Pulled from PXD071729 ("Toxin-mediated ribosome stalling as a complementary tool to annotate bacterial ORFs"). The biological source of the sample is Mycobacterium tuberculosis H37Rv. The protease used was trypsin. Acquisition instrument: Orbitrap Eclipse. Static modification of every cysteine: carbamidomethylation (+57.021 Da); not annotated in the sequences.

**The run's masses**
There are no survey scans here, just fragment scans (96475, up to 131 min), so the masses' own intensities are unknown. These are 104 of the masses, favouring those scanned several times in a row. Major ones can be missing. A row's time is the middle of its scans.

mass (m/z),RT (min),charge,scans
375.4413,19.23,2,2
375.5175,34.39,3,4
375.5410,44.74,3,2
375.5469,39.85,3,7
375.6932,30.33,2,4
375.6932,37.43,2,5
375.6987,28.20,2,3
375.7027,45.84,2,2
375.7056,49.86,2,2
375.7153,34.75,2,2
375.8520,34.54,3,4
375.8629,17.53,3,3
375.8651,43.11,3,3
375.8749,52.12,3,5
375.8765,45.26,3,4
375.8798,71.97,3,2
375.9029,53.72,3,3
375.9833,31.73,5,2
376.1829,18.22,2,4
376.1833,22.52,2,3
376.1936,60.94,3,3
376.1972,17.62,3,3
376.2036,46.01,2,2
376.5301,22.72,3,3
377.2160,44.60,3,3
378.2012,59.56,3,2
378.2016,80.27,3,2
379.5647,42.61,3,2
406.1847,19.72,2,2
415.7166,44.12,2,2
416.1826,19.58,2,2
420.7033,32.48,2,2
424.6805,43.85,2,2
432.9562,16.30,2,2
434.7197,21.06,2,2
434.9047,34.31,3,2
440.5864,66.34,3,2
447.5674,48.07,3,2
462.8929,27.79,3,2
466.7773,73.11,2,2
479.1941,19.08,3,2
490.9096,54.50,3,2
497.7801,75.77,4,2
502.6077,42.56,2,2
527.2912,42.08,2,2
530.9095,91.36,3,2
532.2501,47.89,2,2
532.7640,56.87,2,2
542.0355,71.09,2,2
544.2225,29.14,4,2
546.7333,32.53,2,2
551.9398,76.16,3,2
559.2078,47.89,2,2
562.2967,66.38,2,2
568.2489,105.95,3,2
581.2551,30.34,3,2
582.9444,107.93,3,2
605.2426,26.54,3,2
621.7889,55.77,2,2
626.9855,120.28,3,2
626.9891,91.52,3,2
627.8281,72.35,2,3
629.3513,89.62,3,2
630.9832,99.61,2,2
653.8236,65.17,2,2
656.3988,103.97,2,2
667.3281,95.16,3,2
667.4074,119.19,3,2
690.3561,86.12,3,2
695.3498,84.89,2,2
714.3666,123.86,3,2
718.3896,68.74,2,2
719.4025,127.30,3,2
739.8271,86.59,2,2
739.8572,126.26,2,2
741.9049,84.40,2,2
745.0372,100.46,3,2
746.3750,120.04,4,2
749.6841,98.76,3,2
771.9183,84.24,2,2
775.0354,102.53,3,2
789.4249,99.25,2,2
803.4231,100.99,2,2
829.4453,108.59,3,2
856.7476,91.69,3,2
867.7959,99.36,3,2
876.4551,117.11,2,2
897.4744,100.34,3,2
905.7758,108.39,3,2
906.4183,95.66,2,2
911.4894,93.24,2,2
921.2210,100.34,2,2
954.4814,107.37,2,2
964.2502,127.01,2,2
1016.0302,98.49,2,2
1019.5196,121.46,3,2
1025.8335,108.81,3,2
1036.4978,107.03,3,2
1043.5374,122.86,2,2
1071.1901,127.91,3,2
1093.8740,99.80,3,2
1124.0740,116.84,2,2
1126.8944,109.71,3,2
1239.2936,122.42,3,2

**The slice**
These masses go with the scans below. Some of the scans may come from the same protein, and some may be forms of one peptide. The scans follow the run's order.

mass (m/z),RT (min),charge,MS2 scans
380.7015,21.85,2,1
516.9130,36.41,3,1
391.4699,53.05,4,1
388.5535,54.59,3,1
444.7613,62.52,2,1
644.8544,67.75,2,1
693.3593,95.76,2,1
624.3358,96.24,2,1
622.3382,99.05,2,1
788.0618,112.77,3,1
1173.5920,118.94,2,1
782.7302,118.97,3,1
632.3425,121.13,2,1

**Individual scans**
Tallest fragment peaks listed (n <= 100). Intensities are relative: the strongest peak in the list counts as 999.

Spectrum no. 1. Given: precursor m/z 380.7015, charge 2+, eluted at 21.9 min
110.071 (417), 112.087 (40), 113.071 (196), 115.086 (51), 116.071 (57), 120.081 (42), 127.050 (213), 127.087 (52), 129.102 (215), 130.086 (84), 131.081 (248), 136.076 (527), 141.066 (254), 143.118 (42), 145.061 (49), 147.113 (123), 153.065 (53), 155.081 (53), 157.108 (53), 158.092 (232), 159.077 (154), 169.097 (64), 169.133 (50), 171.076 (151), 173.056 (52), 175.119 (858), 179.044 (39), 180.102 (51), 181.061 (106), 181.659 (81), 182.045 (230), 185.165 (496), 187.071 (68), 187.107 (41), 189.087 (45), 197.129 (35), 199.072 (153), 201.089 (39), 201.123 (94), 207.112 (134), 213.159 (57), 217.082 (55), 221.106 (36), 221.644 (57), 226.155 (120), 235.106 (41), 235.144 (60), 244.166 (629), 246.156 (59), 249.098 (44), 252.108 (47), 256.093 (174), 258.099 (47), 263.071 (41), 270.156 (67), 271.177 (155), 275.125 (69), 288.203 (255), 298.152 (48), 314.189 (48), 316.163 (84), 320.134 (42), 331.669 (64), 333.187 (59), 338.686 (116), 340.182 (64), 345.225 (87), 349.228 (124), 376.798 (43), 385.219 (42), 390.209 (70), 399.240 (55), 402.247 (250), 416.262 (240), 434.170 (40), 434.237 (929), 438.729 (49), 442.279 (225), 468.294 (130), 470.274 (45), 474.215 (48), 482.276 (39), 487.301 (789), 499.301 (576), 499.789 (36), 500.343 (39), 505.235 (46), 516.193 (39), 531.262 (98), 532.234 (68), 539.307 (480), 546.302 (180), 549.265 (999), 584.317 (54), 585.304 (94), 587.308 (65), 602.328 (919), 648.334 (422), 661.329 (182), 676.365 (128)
Putative peptide: GTDAQLR [0.85]
From: Probable oxidoreductase (Rv1751, O65936)
Annotation:
602.328  y5
175.119  y1
487.301  y4
288.203  y2
141.066  b2-H2O
131.081  a2
416.262  y3
158.092  y1-NH3
256.093  b3-H2O
271.177  y2-NH3
159.077  b2
585.304  y5-NH3
399.240  y3-NH3
584.317  y5-H2O
157.108  y1-H2O
470.274  y4-NH3
112.087  imm. R-NH3

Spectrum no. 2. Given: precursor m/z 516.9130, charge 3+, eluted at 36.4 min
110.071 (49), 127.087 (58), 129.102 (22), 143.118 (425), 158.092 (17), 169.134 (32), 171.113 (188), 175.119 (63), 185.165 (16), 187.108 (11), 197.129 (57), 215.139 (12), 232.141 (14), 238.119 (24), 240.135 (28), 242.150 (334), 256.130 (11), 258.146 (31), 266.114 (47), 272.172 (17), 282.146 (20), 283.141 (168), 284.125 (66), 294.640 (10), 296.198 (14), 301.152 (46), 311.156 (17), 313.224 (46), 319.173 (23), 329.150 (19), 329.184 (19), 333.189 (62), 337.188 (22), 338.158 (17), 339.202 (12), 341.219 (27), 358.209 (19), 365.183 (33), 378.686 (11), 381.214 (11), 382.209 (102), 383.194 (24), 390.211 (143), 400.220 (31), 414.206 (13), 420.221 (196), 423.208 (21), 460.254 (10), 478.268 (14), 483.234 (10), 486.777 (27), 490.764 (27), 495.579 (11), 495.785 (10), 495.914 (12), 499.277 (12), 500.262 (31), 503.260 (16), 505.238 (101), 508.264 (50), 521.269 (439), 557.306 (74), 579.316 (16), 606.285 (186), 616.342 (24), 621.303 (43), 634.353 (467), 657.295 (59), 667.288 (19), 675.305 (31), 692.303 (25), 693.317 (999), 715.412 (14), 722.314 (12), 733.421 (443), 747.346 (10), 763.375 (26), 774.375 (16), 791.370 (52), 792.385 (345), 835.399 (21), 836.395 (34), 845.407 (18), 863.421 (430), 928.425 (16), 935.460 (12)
Putative peptide: DFRGDTVHPTTM[Oxidation]R [0.90]
From: Probable oxidoreductase (Rv1751, O65936)
Annotation:
420.221  y7-H2O++
557.306  y5-CH4SO
175.119  y1
791.370  b7
110.071  imm. H
621.303  y5
763.375  a7
692.303  b6
423.208  y3
311.156  y5++
158.092  y1-NH3
928.425  b8
495.914  prec-CH4SO+++ M+1
495.579  prec-CH4SO+++
460.254  y4-CH4SO
Apparently also in the isolation window: GIAVSTDASGR [z=2] - b2 171.113, y2 232.141, b3 242.150, y3 319.173, b4 341.219, y4 390.211, y5 505.238, y6 606.285, y7 693.317, y8 792.385, y9 863.421

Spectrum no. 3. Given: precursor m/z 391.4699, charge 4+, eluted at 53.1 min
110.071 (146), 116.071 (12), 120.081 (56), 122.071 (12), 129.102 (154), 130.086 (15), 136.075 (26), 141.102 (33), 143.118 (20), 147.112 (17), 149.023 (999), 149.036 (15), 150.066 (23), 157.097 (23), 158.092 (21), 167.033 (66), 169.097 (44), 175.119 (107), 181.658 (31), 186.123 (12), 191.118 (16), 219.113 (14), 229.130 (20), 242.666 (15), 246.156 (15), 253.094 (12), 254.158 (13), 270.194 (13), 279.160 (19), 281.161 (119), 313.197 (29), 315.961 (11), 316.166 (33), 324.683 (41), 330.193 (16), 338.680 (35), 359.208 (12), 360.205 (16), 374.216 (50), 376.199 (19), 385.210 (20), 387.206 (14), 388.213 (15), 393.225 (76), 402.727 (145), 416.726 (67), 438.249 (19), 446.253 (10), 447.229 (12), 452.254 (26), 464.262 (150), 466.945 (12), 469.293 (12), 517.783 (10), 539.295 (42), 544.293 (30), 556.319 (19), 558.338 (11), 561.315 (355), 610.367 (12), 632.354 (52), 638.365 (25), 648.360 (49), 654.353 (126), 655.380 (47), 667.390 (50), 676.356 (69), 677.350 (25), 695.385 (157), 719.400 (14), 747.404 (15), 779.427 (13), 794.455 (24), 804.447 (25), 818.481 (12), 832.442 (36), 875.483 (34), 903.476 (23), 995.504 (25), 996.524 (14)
Putative peptide: VGVGVRPEHAPAFAR [0.99]
From: Probable oxidoreductase (Rv1751, O65936)
Annotation:
561.315  y5
129.102  a2
464.262  y4
110.071  imm. H
654.353  y12++
281.161  y5++
175.119  y1
393.225  y3
120.081  imm. F
632.354  y6
169.097  internal-AP
316.166  internal-PAF
141.102  internal-AP-CO
544.293  y5-NH3
313.197  internal-GVR
995.504  y9
794.455  b8
157.097  b2
158.092  y1-NH3
229.130  y2-NH3
385.210  y7++
376.199  y3-NH3
191.118  internal-AF-CO
246.156  y2
387.206  internal-APAF
219.113  internal-AF
446.253  y4-H2O

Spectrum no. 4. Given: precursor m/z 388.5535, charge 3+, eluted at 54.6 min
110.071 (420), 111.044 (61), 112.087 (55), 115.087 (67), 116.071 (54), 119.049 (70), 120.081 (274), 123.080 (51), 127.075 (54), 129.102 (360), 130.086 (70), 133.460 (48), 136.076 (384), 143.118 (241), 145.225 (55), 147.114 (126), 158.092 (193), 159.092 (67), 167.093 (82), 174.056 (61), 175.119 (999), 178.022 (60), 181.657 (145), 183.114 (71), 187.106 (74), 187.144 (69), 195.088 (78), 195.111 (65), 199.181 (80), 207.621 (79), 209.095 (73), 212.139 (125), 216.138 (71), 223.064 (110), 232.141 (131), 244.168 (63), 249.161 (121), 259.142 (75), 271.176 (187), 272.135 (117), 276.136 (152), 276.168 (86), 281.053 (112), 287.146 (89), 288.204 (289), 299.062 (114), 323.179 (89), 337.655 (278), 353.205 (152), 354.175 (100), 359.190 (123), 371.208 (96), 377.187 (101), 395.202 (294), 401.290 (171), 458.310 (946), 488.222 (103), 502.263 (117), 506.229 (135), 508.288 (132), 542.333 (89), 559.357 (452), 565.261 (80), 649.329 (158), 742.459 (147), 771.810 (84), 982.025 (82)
Putative peptide: M[Oxidation]KTEVTGLLR [0.99]
From: Probable oxidoreductase (Rv1751, O65936)
Annotation:
175.119  y1
458.310  y4
559.357  y5
288.204  y2
158.092  y1-NH3
271.176  y2-NH3
401.290  y3
276.136  b2
506.229  b4
212.139  b2-CH4SO
488.222  b4-H2O
377.187  b3
542.333  y5-NH3
112.087  imm. R-NH3

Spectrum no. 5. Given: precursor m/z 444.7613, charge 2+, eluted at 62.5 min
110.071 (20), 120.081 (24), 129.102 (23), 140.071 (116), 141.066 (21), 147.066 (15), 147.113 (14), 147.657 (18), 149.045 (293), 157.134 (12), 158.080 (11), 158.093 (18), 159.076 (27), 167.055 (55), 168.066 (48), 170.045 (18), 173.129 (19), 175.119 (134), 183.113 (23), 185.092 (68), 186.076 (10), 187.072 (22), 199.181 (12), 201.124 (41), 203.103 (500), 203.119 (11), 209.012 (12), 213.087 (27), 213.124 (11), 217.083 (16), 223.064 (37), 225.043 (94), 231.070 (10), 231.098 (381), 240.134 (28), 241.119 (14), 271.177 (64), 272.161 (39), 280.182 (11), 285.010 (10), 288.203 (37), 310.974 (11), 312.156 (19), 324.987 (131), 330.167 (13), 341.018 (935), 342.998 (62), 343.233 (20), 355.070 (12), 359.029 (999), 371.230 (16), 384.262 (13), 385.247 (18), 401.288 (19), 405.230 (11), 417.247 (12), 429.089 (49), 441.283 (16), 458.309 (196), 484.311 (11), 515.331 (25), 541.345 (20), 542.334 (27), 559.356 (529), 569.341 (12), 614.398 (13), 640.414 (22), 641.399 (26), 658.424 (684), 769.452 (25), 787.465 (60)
Relative to scan 4, the neutral mass is about 275.13 Da lighter. The peaks in common include that scan's y1, y2, y3, y4 and y5. Shifted by that mass: that scan's b4 to 231.098 (b2 here).
Putative peptide: TEVTGLLR [0.99]
From: Probable oxidoreductase (Rv1751, O65936)
Annotation:
658.424  y6
559.356  y5
203.103  a2
231.098  b2
458.309  y4
175.119  y1
271.177  y2-NH3
787.465  y7
201.124  internal-VT
272.161  internal-TGL
288.203  y2
159.076  internal-TG
542.334  y5-NH3
213.087  b2-H2O
641.399  y6-NH3
769.452  y7-H2O
183.113  internal-VT-H2O
640.414  y6-H2O
141.066  internal-TG-H2O
541.345  y5-H2O
312.156  b3-H2O
173.129  internal-VT-CO
401.288  y3
385.247  internal-TGLL
158.093  y1-NH3
441.283  y4-NH3
371.230  internal-VTGL
330.167  b3
384.262  y3-NH3
280.182  y5++

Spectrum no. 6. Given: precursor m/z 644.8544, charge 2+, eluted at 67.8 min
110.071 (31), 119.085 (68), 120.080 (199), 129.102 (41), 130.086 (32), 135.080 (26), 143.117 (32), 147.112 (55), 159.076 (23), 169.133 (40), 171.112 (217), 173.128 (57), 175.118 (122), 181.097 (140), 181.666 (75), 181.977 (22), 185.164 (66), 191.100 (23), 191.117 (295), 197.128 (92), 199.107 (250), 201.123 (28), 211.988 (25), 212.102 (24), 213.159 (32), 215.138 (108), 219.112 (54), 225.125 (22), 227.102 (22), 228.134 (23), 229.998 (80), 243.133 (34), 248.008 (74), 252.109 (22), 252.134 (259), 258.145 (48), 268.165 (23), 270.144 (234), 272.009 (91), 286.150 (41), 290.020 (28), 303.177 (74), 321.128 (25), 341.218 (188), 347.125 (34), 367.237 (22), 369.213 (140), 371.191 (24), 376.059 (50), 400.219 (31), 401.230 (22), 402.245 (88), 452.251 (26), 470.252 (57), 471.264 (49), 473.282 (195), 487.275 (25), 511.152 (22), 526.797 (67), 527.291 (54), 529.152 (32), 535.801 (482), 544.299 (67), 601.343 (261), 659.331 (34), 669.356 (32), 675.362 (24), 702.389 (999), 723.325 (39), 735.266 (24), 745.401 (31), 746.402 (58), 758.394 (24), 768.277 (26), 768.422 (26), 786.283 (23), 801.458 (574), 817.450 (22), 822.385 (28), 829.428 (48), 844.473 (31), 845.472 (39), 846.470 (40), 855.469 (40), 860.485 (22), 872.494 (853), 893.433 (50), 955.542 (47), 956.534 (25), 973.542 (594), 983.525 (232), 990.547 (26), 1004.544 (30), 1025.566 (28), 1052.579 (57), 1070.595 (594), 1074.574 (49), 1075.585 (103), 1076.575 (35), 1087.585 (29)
Putative peptide: AFPTAVTQAVQR [0.99]
From: Probable oxidoreductase (Rv1751, O65936)
Annotation:
702.389  y6
872.494  y8
973.542  y9
1070.595  y10
801.458  y7
535.801  y10++
191.117  a2
601.343  y5
252.134  internal-PTA-H2O
199.107  internal-PT
270.144  internal-PTA
171.112  internal-AV
120.080  imm. F
473.282  y4
369.213  internal-PTAV
181.097  internal-PT-H2O
175.118  y1
402.245  y3
303.177  y2
526.797  y10-H2O++
173.128  internal-VT-CO
1052.579  y10-H2O
527.291  y10-NH3++
219.112  b2
286.150  y2-NH3
855.469  y8-NH3
143.117  internal-AV-CO
400.219  internal-AVTQ
201.123  internal-VT
487.275  y9++
228.134  internal-VQ
401.230  y7++

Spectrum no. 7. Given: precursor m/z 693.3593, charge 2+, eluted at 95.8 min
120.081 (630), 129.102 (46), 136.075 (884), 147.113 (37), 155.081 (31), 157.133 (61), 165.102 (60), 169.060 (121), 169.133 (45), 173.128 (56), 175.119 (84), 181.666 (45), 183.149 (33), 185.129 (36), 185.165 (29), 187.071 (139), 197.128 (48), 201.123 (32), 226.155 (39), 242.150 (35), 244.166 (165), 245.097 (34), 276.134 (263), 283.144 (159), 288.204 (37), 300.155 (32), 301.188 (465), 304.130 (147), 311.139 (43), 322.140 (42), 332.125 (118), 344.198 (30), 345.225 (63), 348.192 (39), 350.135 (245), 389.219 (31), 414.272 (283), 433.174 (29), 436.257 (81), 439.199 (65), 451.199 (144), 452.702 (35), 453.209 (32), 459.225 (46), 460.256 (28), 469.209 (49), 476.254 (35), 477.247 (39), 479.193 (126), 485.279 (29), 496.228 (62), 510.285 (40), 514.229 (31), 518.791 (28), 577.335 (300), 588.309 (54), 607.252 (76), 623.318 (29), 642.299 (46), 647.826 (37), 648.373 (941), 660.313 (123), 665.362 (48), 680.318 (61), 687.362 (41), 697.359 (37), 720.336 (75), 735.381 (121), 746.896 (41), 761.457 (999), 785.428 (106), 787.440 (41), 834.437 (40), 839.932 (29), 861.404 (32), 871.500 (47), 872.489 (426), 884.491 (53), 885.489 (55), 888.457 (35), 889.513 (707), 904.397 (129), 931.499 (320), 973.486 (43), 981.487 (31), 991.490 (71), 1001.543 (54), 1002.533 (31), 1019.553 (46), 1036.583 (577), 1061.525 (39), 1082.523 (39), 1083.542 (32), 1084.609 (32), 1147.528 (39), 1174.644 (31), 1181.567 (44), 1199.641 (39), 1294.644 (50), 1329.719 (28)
Putative peptide: EGYFQIAYLGPK [0.99]
From: Probable oxidoreductase (Rv1751, O65936)
Annotation:
761.457  y7
648.373  y6
136.075  imm. Y
889.513  y8
120.081  imm. F
1036.583  y9
301.188  y3
872.489  y8-NH3
577.335  y5
414.272  y4
276.134  internal-FQ
350.135  b3
244.166  y2
283.144  internal-YF-CO
187.071  b2
479.193  b4-H2O
169.060  b2-H2O
332.125  b3-H2O
607.252  b5-H2O
720.336  b6-H2O
439.199  internal-YFQ
157.133  internal-IA-CO
129.102  y1-H2O
1019.553  y9-NH3
311.139  internal-YF
322.140  a3
510.285  y9-NH3++
1199.641  y10
226.155  y2-H2O
348.192  internal-IAY
147.113  y1
185.129  internal-IA
242.150  internal-QI
476.254  internal-QIAY
155.081  internal-GP
389.219  internal-FQI
518.791  y9++
460.256  internal-FQIA
Apparently also in the isolation window: KM[Oxidation]AADFPTISLVNSVNPVR [z=3] - y1 175.119, y7 785.428, y8 884.491, b9 991.490, y10 1084.609

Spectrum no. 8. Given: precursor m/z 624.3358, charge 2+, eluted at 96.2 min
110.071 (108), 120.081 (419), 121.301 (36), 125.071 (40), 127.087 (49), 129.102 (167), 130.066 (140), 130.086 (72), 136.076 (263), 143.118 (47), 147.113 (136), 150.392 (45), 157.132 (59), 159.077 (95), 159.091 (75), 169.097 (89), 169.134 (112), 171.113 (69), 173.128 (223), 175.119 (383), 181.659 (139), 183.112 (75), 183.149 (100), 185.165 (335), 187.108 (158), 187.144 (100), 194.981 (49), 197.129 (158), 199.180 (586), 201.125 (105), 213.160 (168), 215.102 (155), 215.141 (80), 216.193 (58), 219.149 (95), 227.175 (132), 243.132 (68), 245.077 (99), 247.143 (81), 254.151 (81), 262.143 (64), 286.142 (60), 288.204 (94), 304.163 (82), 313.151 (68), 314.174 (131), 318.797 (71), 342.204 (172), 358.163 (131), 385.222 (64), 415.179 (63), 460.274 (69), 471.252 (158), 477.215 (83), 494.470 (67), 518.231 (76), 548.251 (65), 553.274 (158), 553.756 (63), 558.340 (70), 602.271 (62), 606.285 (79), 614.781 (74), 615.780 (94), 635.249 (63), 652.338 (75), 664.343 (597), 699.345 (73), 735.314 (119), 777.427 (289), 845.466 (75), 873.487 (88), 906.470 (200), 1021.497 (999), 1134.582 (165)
Putative peptide: LLDELGLW[Trp->Kynurenin]ER [0.90]
From: Probable oxidoreductase (Rv1751, O65936)
Annotation:
1021.497  y8
664.343  y5
199.180  a2
175.119  y1
777.427  y6
906.470  y7
342.204  b3
1134.582  y9
227.175  b2
358.163  internal-LDE
477.215  y3-NH3
304.163  y2
159.091  imm. W

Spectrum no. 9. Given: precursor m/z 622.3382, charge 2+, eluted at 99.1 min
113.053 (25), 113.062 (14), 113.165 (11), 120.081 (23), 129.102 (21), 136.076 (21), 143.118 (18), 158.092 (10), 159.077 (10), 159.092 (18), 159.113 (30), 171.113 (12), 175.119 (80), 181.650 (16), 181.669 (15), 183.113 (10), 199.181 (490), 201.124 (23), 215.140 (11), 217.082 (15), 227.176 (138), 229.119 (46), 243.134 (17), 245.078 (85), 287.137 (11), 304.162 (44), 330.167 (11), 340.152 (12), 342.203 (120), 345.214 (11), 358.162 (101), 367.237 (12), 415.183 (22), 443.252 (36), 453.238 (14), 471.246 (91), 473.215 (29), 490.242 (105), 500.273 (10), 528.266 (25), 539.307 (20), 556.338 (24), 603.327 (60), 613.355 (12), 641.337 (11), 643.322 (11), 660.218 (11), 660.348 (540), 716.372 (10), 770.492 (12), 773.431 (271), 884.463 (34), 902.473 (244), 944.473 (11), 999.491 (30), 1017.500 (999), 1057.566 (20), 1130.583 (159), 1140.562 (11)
Compared with scan 8, the neutral mass is about 4.00 Da lighter. Recurring here: scan 8's b2, b3, y1 and y2. Shifted by that mass: scan 8's y5 to 660.348, y6 to 773.431, y7 to 902.473, y8 to 1017.500, y9 to 1130.583.
Putative peptide: LLDELGLWER [0.99]
From: Probable oxidoreductase (Rv1751, O65936)
Annotation:
1017.500  y8
660.348  y5
199.181  a2
773.431  y6
902.473  y7
1130.583  y9
227.176  b2
342.203  b3
490.242  y3
358.162  internal-LDE
471.246  b4
245.078  internal-DE
175.119  y1
603.327  y4
229.119  internal-LD
304.162  y2
443.252  a4
884.463  y7-H2O
999.491  y8-H2O
473.215  y3-NH3
201.124  internal-LD-CO
415.183  internal-DELG
159.092  imm. W
143.118  internal-LG-CO
243.134  internal-EL
217.082  internal-DE-CO
453.238  b4-H2O
171.113  internal-LG
340.152  internal-LDE-H2O
643.322  y5-NH3
215.140  internal-EL-CO
287.137  y2-NH3
158.092  y1-NH3

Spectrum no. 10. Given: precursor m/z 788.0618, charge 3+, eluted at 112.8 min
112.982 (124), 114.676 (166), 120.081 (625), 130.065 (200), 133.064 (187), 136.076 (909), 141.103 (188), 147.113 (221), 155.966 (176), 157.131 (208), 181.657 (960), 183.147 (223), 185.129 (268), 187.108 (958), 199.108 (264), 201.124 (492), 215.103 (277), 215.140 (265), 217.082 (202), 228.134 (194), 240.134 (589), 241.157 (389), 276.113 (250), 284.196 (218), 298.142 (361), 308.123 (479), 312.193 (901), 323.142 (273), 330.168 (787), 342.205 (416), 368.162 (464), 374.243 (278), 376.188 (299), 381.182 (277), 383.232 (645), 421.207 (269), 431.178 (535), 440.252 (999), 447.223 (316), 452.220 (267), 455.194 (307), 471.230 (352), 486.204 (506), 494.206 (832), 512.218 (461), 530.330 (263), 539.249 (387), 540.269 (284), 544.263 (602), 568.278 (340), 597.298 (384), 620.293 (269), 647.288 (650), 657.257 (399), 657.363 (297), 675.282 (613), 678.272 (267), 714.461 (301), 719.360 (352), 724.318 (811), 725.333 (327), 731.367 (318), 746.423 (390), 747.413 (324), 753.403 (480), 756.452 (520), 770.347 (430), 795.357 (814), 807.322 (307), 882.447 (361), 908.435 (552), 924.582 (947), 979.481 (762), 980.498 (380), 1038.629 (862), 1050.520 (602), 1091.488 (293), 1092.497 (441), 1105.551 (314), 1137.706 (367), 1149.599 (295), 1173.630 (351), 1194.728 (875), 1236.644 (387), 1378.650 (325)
Putative peptide: DVSELLPEATASVAALASM[Oxidation]DEVK [0.90]
From: Probable oxidoreductase (Rv1751, O65936)
Annotation:
187.108  a2
795.357  y7
724.318  y6
979.481  y9
1050.520  y10
544.263  b5
908.435  y8
431.178  b4
731.367  y15-H2O++
215.103  b2
147.113  y1

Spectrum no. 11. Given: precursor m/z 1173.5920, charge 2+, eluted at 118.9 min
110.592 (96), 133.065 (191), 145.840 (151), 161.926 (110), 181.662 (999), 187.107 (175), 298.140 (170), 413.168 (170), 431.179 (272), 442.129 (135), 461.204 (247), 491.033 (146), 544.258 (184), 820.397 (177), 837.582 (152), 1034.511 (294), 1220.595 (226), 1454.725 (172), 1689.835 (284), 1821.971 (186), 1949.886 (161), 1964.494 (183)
Relative to scan 10, the neutral mass is about 15.99 Da lighter. The peaks in common include scan 10's b4 and b5. Shifted by that mass: that scan's y10 to 1034.511.
Putative peptide: DVSELLPEATASVAALASMDEVK [0.90]
From: Probable oxidoreductase (Rv1751, O65936)
Annotation:
1034.511  y10
1689.835  y17
431.179  b4
1220.595  y12
544.258  b5
187.107  a2
1454.725  b15
298.140  internal-PEA
413.168  b4-H2O

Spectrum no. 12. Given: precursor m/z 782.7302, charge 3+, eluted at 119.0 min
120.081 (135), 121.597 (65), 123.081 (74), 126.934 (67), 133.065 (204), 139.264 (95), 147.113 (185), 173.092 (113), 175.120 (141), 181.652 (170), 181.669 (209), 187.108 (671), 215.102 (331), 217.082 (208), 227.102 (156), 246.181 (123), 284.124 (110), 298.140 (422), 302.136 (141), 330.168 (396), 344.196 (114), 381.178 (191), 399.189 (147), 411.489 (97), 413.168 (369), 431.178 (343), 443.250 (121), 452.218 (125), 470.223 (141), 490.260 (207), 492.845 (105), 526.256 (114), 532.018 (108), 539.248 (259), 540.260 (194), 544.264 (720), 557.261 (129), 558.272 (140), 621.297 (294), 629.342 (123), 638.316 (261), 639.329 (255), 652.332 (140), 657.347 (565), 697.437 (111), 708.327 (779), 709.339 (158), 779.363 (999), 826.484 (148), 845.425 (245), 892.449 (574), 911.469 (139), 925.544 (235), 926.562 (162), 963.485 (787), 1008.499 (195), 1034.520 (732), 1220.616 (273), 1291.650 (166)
The same neutral mass as scan 11, at another charge and at about the same time. The peaks in common include scan 11's b4, b5, y10 and y12.
Putative peptide: DVSELLPEATASVAALASMDEVK [0.99]
From: Probable oxidoreductase (Rv1751, O65936)
Annotation:
779.363  y7
963.485  y9
708.327  y6
1034.520  y10
544.264  b5
187.108  a2
892.449  y8
657.347  b6
298.140  internal-PEA
330.168  internal-SEL
413.168  b4-H2O
431.178  b4
215.102  b2
621.297  y5
1220.616  y12
639.329  b6-H2O
845.425  y17++
217.082  internal-SE
381.178  y7-H2O++
147.113  y1
1291.650  y13
227.102  internal-PE
399.189  internal-PEAT
302.136  b3
470.223  internal-PEATA
557.261  internal-PEATAS
246.181  y2
443.250  internal-SELL
526.256  b5-H2O
173.092  internal-AT
284.124  b3-H2O

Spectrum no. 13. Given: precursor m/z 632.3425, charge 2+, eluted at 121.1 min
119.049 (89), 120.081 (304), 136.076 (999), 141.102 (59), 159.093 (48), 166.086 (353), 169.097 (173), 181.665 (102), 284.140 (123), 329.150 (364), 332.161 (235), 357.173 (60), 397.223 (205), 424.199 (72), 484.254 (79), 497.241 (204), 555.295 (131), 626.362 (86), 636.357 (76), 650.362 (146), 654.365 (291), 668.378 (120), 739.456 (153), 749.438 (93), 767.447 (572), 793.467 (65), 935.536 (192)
Putative peptide: LPWLSAVPAYF [0.99]
From: Probable oxidoreductase (Rv1751, O65936)
Annotation:
136.076  imm. Y
767.447  b7
329.150  y2
166.086  y1
120.081  imm. F
654.365  internal-PWLSAV
332.161  internal-PAY
397.223  b3
497.241  y4
935.536  b9
169.097  internal-PA
739.456  a7
650.362  b6-H2O
555.295  internal-PWLSA
284.140  internal-PW
668.378  b6
749.438  b7-H2O
484.254  internal-PWLS
141.102  internal-PA-CO
159.093  imm. W

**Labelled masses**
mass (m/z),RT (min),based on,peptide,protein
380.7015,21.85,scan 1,GTDAQLR,Probable oxidoreductase (O65936)
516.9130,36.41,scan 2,DFRGDTVHPTTM[Oxidation]R,Probable oxidoreductase (O65936)
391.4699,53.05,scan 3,VGVGVRPEHAPAFAR,Probable oxidoreductase (O65936)
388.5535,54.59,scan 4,M[Oxidation]KTEVTGLLR,Probable oxidoreductase (O65936)
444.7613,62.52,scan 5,TEVTGLLR,Probable oxidoreductase (O65936)
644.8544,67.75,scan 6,AFPTAVTQAVQR,Probable oxidoreductase (O65936)
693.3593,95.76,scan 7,EGYFQIAYLGPK,Probable oxidoreductase (O65936)
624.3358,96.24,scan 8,LLDELGLW[Trp->Kynurenin]ER,Probable oxidoreductase (O65936)
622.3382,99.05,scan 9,LLDELGLWER,Probable oxidoreductase (O65936)
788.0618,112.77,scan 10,DVSELLPEATASVAALASM[Oxidation]DEVK,Probable oxidoreductase (O65936)
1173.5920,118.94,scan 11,DVSELLPEATASVAALASMDEVK,Probable oxidoreductase (O65936)
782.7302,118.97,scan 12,DVSELLPEATASVAALASMDEVK,Probable oxidoreductase (O65936)
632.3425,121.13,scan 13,LPWLSAVPAYF,Probable oxidoreductase (O65936)

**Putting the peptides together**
- Scans 1, 2, 3, 4, 5, 6, 7, 8, 9, 10, 11, 12 and 13: 10 peptides of Probable oxidoreductase (Rv1751, O65936). These scans cover residues 90-112, 174-183, 265-283, 293-315, 386-397 and 426-451 of its 460 residues.